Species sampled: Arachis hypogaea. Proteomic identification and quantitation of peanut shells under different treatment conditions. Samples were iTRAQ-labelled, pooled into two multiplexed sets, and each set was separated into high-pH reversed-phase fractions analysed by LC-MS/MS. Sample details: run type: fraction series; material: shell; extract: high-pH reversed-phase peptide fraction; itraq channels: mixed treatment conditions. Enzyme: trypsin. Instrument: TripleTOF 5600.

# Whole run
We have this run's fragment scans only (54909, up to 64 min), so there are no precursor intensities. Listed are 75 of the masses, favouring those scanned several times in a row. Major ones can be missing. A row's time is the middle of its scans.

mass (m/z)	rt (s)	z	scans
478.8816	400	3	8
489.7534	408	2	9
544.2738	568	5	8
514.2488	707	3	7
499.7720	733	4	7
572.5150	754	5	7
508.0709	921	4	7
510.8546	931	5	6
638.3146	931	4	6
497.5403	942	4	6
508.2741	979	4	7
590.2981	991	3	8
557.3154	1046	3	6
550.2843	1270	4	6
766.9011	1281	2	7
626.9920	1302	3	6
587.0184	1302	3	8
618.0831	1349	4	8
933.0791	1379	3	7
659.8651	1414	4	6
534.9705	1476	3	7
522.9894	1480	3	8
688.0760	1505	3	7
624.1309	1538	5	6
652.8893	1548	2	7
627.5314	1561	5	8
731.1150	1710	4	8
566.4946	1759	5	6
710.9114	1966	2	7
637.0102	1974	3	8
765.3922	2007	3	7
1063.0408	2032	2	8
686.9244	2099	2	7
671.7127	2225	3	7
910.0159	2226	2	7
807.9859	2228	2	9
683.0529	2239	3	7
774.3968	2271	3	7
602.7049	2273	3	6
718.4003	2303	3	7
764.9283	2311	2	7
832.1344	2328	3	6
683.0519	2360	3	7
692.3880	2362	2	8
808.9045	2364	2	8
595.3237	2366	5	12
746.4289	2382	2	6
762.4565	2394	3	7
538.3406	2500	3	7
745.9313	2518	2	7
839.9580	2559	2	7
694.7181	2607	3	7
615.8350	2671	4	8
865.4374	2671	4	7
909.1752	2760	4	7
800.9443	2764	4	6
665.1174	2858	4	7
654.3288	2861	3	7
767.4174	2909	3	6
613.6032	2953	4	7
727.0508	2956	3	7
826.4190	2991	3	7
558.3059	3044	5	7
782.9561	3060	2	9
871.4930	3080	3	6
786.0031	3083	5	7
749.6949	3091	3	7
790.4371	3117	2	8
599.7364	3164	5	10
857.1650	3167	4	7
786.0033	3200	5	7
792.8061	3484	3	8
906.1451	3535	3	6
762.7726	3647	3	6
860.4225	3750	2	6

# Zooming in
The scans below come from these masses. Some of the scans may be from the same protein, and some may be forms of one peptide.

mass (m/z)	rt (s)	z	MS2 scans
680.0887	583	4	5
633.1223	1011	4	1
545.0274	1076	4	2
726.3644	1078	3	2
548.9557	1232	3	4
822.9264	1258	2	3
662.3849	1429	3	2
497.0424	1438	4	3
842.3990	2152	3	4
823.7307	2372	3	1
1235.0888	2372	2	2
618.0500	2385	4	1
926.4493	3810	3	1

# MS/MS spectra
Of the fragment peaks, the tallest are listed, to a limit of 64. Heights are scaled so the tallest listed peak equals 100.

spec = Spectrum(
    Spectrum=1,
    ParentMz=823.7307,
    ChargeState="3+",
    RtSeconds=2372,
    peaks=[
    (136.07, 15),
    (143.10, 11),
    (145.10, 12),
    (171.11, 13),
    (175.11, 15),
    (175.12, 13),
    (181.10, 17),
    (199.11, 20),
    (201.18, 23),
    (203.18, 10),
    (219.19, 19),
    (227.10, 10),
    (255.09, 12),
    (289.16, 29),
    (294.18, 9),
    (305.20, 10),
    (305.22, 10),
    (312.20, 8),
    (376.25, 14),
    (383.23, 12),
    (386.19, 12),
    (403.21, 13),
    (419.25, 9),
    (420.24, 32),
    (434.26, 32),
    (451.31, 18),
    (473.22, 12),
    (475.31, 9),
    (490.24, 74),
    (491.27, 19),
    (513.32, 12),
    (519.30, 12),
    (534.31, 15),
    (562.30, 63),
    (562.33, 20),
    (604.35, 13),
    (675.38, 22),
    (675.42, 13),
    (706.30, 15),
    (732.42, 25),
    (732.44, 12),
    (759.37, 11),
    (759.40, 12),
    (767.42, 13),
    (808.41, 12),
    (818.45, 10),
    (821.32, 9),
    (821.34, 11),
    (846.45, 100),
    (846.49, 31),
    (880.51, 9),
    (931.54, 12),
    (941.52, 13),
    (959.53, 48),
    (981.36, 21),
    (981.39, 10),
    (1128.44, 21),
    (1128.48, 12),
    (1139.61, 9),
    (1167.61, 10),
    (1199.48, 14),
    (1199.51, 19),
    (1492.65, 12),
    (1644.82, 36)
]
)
Possible peptides: {"(itraq8)-EGALGNIPTIAFC(cam)DTDSPMR": "99%"}
From: Small ribosomal subunit protein uS2 (Ahy_A02g009213, A0A445EGC9)
Ion assignments:
mz,ion
846.45,b6
490.24,y4
959.53,b7
434.26,b1
732.42,b5
1128.44,y9
491.27,b2
534.31,a3
1199.48,y10
941.52,b7-H2O
403.21,y3
386.19,y3-NH3
1492.65,y13-H2O
473.22,y4-NH3
821.34,y7
981.39,y8

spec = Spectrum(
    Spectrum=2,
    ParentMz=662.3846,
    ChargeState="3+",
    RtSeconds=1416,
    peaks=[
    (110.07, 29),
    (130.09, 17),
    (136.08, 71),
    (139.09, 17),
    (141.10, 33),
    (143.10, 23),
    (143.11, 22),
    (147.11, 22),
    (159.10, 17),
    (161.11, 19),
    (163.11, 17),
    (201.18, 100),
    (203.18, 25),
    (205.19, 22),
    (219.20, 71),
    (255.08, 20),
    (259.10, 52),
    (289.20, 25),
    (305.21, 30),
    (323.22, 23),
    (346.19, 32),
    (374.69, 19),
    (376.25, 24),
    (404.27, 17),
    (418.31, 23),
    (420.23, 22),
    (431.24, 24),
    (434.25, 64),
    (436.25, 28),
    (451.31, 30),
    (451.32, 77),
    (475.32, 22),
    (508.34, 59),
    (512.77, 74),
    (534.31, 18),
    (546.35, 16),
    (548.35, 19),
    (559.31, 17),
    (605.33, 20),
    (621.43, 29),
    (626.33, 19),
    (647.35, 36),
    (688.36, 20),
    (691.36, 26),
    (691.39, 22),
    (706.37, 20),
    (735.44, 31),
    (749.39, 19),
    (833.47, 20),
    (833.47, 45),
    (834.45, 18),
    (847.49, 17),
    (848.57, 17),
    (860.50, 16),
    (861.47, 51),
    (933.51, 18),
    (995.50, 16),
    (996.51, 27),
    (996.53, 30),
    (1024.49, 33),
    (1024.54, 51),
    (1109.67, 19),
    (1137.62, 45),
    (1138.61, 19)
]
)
Possible peptides: {"(itraq8)-RN(deam)DGIYIINLGK(itraq8)": "98%"}
From: Small ribosomal subunit protein uS2 (Ahy_A02g009213, A0A445EGC9)
Ion assignments:
mz,ion
451.32,y1
512.77,b6++
136.08,immonium Y
508.34,y2
861.47,b5
1024.54,b6
833.47,a5
1137.62,b7
346.19,b3++
305.21,intact tag
996.53,a6
621.43,y3
691.36,b3
431.24,b5++
548.35,a2
374.69,b4++
848.57,y5
559.31,b2-NH3

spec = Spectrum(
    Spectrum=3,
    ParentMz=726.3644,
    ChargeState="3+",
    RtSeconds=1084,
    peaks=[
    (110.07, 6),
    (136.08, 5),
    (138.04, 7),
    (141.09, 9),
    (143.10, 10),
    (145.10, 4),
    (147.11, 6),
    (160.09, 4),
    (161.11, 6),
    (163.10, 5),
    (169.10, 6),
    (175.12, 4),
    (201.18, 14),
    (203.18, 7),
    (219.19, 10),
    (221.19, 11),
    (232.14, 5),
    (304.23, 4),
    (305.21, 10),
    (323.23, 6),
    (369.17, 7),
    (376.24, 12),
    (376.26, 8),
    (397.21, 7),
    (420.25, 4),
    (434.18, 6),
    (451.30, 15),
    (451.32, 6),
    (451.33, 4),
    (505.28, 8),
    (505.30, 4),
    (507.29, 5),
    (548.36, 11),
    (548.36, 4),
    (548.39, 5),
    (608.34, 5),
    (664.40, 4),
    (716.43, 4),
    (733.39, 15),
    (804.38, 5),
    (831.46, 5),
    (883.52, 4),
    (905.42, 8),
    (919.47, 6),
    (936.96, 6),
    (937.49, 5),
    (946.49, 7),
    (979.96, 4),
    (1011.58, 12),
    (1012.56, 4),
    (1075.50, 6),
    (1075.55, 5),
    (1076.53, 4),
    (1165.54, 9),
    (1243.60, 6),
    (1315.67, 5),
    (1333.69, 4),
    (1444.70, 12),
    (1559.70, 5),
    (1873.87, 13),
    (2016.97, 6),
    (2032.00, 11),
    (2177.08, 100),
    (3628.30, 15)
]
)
Possible peptides: {"(itraq8)-AELDEGMDEEFRK(itraq8)": "90%"}
From: PSP proline-rich domain-containing protein (Ahy_B10g101019, A0A444WYE0)
Ion assignments:
mz,ion
2177.08,precursor
733.39,b4
376.24,b1
1444.70,y9
305.21,intact tag
1165.54,b8
505.28,b2
919.47,b6
451.32,y1
1559.70,y10
1315.67,y8
1012.56,y5
883.52,y4

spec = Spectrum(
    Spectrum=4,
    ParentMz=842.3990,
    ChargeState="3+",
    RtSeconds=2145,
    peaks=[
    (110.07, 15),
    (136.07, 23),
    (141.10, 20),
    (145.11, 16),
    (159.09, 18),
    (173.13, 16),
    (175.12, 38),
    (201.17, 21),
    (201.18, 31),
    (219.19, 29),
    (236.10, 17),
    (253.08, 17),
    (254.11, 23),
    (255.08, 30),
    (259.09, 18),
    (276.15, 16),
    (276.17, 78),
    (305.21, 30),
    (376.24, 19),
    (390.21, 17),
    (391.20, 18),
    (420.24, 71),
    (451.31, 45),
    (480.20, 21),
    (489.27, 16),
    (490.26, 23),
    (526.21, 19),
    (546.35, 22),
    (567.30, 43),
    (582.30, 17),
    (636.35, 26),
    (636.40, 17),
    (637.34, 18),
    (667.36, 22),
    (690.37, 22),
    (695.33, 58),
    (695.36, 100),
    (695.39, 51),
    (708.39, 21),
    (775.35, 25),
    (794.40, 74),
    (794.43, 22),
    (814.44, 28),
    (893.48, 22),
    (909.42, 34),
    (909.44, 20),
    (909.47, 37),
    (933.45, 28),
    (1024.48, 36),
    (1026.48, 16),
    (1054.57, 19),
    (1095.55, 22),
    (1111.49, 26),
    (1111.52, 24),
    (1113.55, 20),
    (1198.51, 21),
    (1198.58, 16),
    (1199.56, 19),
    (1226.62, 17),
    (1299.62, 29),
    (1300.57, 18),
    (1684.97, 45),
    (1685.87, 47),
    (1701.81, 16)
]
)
Possible peptides: no reliable match

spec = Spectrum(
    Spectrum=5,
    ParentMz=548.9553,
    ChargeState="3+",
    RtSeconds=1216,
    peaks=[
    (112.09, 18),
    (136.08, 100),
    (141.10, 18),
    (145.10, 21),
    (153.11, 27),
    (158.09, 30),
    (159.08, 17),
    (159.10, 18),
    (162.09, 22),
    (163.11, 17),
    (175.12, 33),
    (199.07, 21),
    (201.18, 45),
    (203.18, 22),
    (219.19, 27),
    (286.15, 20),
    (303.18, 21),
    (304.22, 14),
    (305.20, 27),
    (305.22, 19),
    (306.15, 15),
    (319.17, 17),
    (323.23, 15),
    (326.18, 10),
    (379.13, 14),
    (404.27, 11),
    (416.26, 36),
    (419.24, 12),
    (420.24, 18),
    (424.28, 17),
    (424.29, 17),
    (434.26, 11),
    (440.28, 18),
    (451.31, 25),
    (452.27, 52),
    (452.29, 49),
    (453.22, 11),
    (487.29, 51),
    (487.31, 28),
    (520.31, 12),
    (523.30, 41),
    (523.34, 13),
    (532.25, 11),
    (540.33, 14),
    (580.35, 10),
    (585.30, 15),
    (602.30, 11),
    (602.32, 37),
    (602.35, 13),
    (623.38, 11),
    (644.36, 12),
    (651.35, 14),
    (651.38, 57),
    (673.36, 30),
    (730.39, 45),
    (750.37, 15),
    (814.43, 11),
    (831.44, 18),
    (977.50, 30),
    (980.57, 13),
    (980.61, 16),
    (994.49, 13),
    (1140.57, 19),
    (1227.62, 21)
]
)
Possible peptides: {"(itraq8)-FAQYTGAN(deam)AIAGR": "98%"}
From: Small ribosomal subunit protein uS2 (Ahy_A02g009213, A0A445EGC9)
Ion assignments:
mz,ion
136.08,immonium Y
651.38,b3
452.29,b1
730.39,y8
602.32,y6
416.26,y4
175.12,y1
673.36,y7
158.09,y1-NH3
303.18,y3
286.15,y3-NH3
1140.57,b8-H2O
831.44,y9
424.29,a1
585.30,y6-NH3
994.49,y10
623.38,a3
814.43,b4

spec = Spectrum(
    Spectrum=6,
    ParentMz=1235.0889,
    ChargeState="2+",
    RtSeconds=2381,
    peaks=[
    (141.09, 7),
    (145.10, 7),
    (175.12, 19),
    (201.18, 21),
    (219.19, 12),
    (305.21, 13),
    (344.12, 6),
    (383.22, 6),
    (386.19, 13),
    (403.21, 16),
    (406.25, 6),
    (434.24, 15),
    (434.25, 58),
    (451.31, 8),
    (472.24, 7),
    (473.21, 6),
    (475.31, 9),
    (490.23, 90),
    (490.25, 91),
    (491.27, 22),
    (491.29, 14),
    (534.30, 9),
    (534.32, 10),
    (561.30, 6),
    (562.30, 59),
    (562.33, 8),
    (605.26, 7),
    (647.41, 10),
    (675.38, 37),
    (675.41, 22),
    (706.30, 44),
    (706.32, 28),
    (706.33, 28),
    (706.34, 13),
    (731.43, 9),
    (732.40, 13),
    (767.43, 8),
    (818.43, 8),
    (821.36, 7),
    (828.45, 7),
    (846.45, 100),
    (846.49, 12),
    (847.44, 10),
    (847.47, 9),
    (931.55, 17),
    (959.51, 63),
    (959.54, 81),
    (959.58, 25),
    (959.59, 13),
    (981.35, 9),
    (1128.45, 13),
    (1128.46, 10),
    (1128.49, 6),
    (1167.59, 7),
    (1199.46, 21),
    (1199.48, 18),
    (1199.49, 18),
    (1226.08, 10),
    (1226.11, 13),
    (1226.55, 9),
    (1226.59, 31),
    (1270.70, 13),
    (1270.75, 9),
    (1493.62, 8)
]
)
The same neutral mass as scan 1, at another charge and at about the same time. The peaks in common include that scan's b2, b6, b7, y3, y4, y7, y9 and y10.
Possible peptides: {"(itraq8)-EGALGNIPTIAFC(cam)DTDSPMR": "99%"}
From: Small ribosomal subunit protein uS2 (Ahy_A02g009213, A0A445EGC9)
Ion assignments:
mz,ion
846.45,b6
490.25,y4
959.54,b7
562.30,b3
434.25,b1
1226.59,precursor-NH3++
706.32,y6
491.27,b2
175.12,y1
1199.48,y10
931.55,a7
403.21,y3
305.21,intact tag
386.19,y3-NH3
1128.45,y9
1226.11,precursor-H2O++
534.32,a3
1270.75,b10
1493.62,y13-NH3
472.24,y4-H2O
828.45,b6-H2O
821.36,y7

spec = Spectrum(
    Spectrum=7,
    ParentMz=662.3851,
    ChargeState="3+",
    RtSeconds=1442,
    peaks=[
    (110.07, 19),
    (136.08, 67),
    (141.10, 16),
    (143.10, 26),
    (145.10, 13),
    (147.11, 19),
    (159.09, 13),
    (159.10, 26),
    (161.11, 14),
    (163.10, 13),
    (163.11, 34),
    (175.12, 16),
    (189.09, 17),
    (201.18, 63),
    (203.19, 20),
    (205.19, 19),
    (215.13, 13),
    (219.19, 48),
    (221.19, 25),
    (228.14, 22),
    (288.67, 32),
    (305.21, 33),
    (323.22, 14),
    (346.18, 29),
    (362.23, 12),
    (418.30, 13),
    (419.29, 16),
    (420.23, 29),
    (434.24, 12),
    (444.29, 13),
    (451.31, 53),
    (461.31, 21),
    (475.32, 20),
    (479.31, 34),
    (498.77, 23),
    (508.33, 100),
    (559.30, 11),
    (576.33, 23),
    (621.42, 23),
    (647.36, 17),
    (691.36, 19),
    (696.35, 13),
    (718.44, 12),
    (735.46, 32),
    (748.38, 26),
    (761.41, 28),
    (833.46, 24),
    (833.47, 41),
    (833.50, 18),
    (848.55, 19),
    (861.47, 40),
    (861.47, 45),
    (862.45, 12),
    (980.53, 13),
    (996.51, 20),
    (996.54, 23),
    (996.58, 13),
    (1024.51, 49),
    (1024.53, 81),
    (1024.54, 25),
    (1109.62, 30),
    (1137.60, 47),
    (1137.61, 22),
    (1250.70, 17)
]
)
The same precursor as scan 2 and at about the same time. Recurring here: that scan's b3++, b5, b6, b7, y1, y2, y3 and y5.
Possible peptides: {"(itraq8)-RN(deam)DGIYIINLGK(itraq8)": "95%"}
From: Small ribosomal subunit protein uS2 (Ahy_A02g009213, A0A445EGC9)
Ion assignments:
mz,ion
508.33,y2
136.08,immonium Y
451.31,y1
861.47,b5
833.47,a5
305.21,intact tag
735.46,y4
288.67,b2++
1109.62,a7
346.18,b3++
748.38,b4
1024.54,b6
621.42,y3
996.54,a6
576.33,b2
1137.61,b7
461.31,b1
848.55,y5
691.36,b3
1250.70,b8
718.44,y4-NH3
559.30,b2-NH3

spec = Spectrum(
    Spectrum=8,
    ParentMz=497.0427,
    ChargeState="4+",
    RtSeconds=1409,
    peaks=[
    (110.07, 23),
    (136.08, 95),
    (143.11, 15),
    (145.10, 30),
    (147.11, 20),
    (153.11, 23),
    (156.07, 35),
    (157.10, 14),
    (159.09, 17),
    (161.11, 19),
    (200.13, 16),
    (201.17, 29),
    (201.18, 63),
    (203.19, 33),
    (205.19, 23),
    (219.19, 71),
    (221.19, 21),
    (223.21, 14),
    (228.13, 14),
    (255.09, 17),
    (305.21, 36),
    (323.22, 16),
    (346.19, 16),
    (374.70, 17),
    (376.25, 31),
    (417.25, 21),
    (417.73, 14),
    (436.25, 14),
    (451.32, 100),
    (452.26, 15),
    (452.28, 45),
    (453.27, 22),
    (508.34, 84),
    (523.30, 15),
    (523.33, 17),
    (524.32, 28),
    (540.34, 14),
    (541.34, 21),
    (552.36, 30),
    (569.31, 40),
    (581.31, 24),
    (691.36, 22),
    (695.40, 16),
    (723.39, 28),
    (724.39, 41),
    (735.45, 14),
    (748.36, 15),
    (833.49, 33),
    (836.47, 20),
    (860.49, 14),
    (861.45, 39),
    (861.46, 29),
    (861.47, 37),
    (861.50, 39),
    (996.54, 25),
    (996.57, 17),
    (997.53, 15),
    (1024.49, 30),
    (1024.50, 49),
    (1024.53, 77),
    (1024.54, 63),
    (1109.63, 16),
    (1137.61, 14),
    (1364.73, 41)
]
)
The same neutral mass as scan 7, in a different charge state. The peaks in common include that scan's b3, b3++, b5, b6, b7, y1 and y2.
Possible peptides: {"(itraq8)-RN(deam)DGIYIINLGK(itraq8)": "95%"}
From: Small ribosomal subunit protein uS2 (Ahy_A02g009213, A0A445EGC9)
Ion assignments:
mz,ion
451.32,y1
136.08,immonium Y
508.34,y2
1024.53,b6
1364.73,b9
569.31,b7++
861.47,b5
305.21,intact tag
996.54,a6
691.36,b3
374.70,b4++
346.19,b3++
1137.61,b7

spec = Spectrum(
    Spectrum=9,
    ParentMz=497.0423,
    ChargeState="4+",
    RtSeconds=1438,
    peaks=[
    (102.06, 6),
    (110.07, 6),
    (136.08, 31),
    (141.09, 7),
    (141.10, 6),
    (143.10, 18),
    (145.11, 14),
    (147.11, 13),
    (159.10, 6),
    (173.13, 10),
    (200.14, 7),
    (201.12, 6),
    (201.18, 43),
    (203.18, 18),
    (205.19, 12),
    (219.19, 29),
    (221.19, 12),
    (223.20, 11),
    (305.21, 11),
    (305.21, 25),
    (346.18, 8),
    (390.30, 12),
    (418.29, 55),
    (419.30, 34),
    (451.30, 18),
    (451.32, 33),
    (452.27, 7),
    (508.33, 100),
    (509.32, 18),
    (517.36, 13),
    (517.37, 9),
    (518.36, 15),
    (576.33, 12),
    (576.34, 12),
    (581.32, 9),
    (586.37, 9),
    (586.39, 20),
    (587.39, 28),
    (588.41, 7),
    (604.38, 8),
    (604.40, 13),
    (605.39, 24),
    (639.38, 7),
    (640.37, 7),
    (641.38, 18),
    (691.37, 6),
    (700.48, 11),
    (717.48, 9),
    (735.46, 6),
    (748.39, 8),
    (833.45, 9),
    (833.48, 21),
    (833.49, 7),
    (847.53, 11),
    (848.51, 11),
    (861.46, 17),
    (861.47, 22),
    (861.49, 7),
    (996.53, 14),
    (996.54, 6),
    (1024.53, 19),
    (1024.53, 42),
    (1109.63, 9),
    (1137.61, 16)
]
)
The same precursor as scan 8 and at about the same time. Shared peaks include scan 8's b3, b3++, b5, b6, b7, y1 and y2.
Possible peptides: {"(itraq8)-RN(deam)DGIYIINLGK(itraq8)": "75%", "(itraq8)-R(cit)NDGIYIINLGK(itraq8)": "25%"}
From: Small ribosomal subunit protein uS2 (Ahy_A02g009213, A0A445EGC9)
Ion assignments (first sequence):
mz,ion
508.33,y2
1024.53,b6
451.32,y1
136.08,immonium Y
305.21,intact tag
861.47,b5
833.48,a5
1137.61,b7
604.40,y3-NH3
576.34,b2
1109.63,a7
748.39,b4
346.18,b3++
996.54,a6
735.46,y4
691.37,b3

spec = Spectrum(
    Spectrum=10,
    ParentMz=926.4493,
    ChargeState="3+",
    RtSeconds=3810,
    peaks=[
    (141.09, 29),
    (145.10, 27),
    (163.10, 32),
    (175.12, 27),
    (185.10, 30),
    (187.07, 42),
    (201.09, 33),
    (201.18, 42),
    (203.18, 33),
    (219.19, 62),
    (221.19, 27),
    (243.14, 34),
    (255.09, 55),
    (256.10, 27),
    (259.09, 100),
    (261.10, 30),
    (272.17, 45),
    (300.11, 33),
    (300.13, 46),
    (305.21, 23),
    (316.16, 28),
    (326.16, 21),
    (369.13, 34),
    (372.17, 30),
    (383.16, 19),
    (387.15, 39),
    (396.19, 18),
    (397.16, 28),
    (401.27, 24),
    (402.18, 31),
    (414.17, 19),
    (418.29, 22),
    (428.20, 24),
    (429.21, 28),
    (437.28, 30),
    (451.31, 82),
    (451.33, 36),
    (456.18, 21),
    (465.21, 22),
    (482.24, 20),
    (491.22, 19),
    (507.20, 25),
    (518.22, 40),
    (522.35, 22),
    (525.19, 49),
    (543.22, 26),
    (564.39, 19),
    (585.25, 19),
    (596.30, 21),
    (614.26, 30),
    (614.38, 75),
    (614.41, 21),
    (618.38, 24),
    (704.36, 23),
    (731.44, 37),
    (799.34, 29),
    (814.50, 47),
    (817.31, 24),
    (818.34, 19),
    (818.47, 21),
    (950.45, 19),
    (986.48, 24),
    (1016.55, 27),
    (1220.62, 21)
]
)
Possible peptides: {"(ac)-AADSSSANAFLEELEALSDSLYK(itraq8)": "60%"}
From: 20 kDa chaperonin, chloroplastic (Ahy_A03g010753, A0A445DND4), if the peptide is right
Ion assignments:
mz,ion
451.31,y1
614.38,y2
814.50,y4
387.15,b4
1016.55,y6

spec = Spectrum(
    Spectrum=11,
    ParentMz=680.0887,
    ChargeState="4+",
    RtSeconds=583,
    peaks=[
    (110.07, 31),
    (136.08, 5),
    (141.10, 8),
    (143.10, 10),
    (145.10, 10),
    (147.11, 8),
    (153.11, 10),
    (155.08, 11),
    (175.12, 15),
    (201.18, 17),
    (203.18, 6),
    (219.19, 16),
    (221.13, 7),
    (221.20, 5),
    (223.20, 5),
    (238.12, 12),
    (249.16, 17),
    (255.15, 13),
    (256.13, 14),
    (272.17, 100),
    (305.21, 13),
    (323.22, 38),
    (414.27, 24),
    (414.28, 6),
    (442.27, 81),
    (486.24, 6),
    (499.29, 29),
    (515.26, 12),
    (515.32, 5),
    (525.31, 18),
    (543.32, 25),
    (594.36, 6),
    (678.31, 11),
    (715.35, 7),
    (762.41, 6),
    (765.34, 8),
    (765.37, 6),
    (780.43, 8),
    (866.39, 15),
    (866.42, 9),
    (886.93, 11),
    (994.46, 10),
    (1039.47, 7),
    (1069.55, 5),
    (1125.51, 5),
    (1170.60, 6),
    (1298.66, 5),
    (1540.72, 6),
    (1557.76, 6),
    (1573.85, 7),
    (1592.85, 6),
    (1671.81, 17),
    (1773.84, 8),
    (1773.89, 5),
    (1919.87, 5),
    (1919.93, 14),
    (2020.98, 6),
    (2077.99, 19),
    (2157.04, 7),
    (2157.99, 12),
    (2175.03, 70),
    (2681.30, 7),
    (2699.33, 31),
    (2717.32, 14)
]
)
Possible peptides: {"(itraq8)-HTPGTFTN(deam)QMQTSYNK(itraq8)PR": "35%", "(itraq8)-HTPGTFTNQMQTSYN(deam)K(itraq8)PR": "10%", "(itraq8)-HTPGTFTNQMQ(deam)TSYNK(itraq8)PR": "10%", "(itraq8)-HTPGTFTNQ(deam)MQTSYNK(itraq8)PR": "10%"}
From: a variant or close relative of Small ribosomal subunit protein uS2 (Ahy_A02g009213, A0A445EGC9), if the peptide is right
Ion assignments (first sequence):
mz,ion
272.17,y2
442.27,b1
2175.03,y16
110.07,immonium H
543.32,b2
2077.99,y15
525.31,b2-H2O
1671.81,y11
175.12,y1
1919.93,y13
305.21,intact tag
255.15,y2-NH3
886.93,y12++
780.43,b5-H2O
2157.04,y16-H2O
2020.98,y14
414.28,a1
136.08,immonium Y
515.32,a2

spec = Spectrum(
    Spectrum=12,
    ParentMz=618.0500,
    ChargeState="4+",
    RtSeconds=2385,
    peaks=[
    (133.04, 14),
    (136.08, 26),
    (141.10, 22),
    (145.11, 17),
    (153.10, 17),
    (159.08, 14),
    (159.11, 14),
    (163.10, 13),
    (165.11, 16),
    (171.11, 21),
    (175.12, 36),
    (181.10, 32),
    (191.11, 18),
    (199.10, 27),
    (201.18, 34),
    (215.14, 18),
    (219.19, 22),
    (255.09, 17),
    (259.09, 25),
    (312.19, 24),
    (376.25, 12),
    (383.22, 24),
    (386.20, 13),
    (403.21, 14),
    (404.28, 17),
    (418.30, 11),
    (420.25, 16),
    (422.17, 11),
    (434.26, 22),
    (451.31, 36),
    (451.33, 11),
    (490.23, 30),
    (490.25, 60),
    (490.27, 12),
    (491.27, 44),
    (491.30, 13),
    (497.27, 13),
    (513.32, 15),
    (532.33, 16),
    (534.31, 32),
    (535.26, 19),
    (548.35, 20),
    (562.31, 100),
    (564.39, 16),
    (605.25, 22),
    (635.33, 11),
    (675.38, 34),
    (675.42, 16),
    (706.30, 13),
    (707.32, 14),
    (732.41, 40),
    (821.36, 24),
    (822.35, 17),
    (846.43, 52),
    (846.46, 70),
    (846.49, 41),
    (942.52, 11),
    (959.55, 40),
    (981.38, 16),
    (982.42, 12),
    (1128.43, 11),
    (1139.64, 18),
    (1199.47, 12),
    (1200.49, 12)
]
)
The same neutral mass as scan 1, at another charge and at about the same time. Recurring here: scan 1's b6, b7, y3, y4, y7, y8, y9 and y10.
Possible peptides: {"(itraq8)-EGALGNIPTIAFC(cam)DTDSPMR": "99%"}
From: Small ribosomal subunit protein uS2 (Ahy_A02g009213, A0A445EGC9)
Ion assignments:
mz,ion
562.31,b3
846.46,b6
490.25,y4
491.27,b2
732.41,b5
959.55,b7
175.12,y1
534.31,a3
821.36,y7
312.19,int IPT
434.26,b1
1139.64,b9-H2O
981.38,y8
403.21,y3
707.32,y12++
1199.47,y10
1128.43,y9
942.52,b7-NH3

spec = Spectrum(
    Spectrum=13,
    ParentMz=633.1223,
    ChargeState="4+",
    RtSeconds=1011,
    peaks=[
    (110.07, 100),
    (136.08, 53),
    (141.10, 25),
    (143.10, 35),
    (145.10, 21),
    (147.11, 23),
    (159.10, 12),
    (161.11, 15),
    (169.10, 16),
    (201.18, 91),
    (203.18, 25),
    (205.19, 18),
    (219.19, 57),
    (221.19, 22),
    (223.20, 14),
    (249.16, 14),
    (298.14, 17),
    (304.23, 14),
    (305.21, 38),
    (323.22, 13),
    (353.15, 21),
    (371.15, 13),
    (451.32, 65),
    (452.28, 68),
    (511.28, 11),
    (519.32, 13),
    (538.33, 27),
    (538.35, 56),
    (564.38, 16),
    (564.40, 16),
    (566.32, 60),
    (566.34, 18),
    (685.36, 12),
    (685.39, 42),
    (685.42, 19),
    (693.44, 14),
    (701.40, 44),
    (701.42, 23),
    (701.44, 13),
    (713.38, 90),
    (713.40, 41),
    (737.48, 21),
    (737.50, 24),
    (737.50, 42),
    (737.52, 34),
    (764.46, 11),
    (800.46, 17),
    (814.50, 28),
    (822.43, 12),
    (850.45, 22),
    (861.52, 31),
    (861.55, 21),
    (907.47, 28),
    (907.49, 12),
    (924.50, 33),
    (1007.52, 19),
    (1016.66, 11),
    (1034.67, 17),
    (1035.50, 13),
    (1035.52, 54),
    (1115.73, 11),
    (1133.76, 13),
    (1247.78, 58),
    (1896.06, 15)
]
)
Possible peptides: {"(itraq8)-K(itraq8)PLSVNPGNTVLYSK(itraq8)": "99%"}
From: 20 kDa chaperonin, chloroplastic (Ahy_A03g010753, A0A445DND4)
Ion assignments:
mz,ion
451.32,y1
1247.78,b6
538.35,y2
136.08,immonium Y
305.21,intact tag
737.52,b1
814.50,y4
701.42,y3
1034.67,b4
800.46,b10-NH3++
1133.76,b5
701.44,b8++
1016.66,b4-H2O
1115.73,b5-H2O

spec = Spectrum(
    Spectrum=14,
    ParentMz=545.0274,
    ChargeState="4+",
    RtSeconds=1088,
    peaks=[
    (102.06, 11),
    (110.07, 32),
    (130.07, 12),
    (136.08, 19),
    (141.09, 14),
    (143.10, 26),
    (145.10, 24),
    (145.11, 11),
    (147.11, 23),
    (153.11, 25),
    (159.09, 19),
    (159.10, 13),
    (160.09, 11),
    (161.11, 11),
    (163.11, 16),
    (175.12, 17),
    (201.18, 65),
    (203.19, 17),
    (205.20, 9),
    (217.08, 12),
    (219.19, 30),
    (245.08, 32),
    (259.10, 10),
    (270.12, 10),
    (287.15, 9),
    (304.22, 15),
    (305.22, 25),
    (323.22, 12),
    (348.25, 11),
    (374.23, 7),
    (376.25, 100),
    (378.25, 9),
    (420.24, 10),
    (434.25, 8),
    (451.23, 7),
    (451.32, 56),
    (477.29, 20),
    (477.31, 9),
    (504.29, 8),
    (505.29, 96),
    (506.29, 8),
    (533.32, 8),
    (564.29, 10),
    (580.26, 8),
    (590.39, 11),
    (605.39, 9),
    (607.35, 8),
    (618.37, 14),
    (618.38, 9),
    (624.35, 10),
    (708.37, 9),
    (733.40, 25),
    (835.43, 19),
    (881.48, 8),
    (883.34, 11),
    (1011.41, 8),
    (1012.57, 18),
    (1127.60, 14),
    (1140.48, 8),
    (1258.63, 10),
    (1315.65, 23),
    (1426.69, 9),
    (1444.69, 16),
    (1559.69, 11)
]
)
The same neutral mass as scan 3, in a different charge state and at about the same time. Recurring here: that scan's b1, b2, b4, y1, y5, y8, y9 and y10.
Possible peptides: {"(itraq8)-AELDEGMDEEFRK(itraq8)": "99%"}
From: PSP proline-rich domain-containing protein (Ahy_B10g101019, A0A444WYE0)
Ion assignments:
mz,ion
376.25,b1
505.29,b2
451.32,y1
733.40,b4
1315.65,y8
477.29,a2
1012.57,y5
1444.69,y9
1127.60,y6
618.37,b3
1559.69,y10
590.39,a3
348.25,a1
564.29,y6++
1258.63,y7
1426.69,y9-H2O

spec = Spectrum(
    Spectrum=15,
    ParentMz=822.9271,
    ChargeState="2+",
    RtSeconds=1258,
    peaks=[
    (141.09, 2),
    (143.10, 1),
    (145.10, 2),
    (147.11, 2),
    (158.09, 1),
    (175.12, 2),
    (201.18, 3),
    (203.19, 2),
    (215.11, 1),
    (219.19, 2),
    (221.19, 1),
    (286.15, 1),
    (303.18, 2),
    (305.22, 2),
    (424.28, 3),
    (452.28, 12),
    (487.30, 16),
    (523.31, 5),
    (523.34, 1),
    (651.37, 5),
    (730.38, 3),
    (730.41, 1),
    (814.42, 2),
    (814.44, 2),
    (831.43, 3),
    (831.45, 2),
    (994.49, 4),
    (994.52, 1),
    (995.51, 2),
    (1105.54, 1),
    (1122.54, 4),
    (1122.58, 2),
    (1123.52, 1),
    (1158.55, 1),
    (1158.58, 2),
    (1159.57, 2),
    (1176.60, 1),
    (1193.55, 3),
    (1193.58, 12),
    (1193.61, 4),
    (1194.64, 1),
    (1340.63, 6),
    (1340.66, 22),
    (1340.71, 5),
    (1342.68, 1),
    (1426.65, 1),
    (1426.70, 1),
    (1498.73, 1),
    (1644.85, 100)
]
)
Same neutral mass as scan 5, at another charge. The peaks in common include that scan's b1, b3, b4, y1, y3, y8, y9 and y10.
Possible peptides: {"(itraq8)-FAQYTGAN(deam)AIAGR": "98%"}
From: Small ribosomal subunit protein uS2 (Ahy_A02g009213, A0A445EGC9)
Ion assignments:
mz,ion
1644.85,precursor
487.30,y5
452.28,b1
1193.58,y12
651.37,b3
523.31,b2
994.49,y10
1122.54,y11
730.38,y8
831.43,y9
424.28,a1
814.44,b4
175.12,y1
814.42,precursor-NH3++
1158.58,b8
303.18,y3
286.15,y3-NH3
1342.68,b10
1105.54,y11-NH3
158.09,y1-NH3
215.11,y2-NH3

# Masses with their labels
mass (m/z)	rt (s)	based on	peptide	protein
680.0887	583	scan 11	(itraq8)-HTPGTFTN(deam)QMQTSYNK(itraq8)PR (only a guess)	a variant or close relative of Small ribosomal subunit protein uS2 (A0A445EGC9), if the peptide is right
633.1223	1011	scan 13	(itraq8)-K(itraq8)PLSVNPGNTVLYSK(itraq8)	20 kDa chaperonin, chloroplastic (A0A445DND4)
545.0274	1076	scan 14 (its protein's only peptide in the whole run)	(itraq8)-AELDEGMDEEFRK(itraq8)	PSP proline-rich domain-containing protein (A0A444WYE0) (rests on one peptide)
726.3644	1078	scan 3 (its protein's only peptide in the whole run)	(itraq8)-AELDEGMDEEFRK(itraq8)	PSP proline-rich domain-containing protein (A0A444WYE0) (rests on one peptide)
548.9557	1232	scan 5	(itraq8)-FAQYTGAN(deam)AIAGR	Small ribosomal subunit protein uS2 (A0A445EGC9)
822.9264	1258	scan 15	(itraq8)-FAQYTGAN(deam)AIAGR	Small ribosomal subunit protein uS2 (A0A445EGC9)
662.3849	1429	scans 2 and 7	(itraq8)-RN(deam)DGIYIINLGK(itraq8)	Small ribosomal subunit protein uS2 (A0A445EGC9)
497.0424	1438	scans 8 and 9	(itraq8)-RN(deam)DGIYIINLGK(itraq8)	Small ribosomal subunit protein uS2 (A0A445EGC9)
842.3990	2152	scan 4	not assigned	-
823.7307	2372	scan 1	(itraq8)-EGALGNIPTIAFC(cam)DTDSPMR	Small ribosomal subunit protein uS2 (A0A445EGC9)
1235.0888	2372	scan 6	(itraq8)-EGALGNIPTIAFC(cam)DTDSPMR	Small ribosomal subunit protein uS2 (A0A445EGC9)
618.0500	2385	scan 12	(itraq8)-EGALGNIPTIAFC(cam)DTDSPMR	Small ribosomal subunit protein uS2 (A0A445EGC9)
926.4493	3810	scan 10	(ac)-AADSSSANAFLEELEALSDSLYK(itraq8) (uncertain)	20 kDa chaperonin, chloroplastic (A0A445DND4), if the peptide is right

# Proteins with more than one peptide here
- Scans 1, 2, 5, 6, 7, 8, 9, 12 and 15: 3 peptides of Small ribosomal subunit protein uS2 (Ahy_A02g009213, A0A445EGC9). These scans cover residues 45-56, 93-105 and 139-158 of its 666 residues. Scan 11 may belong here too.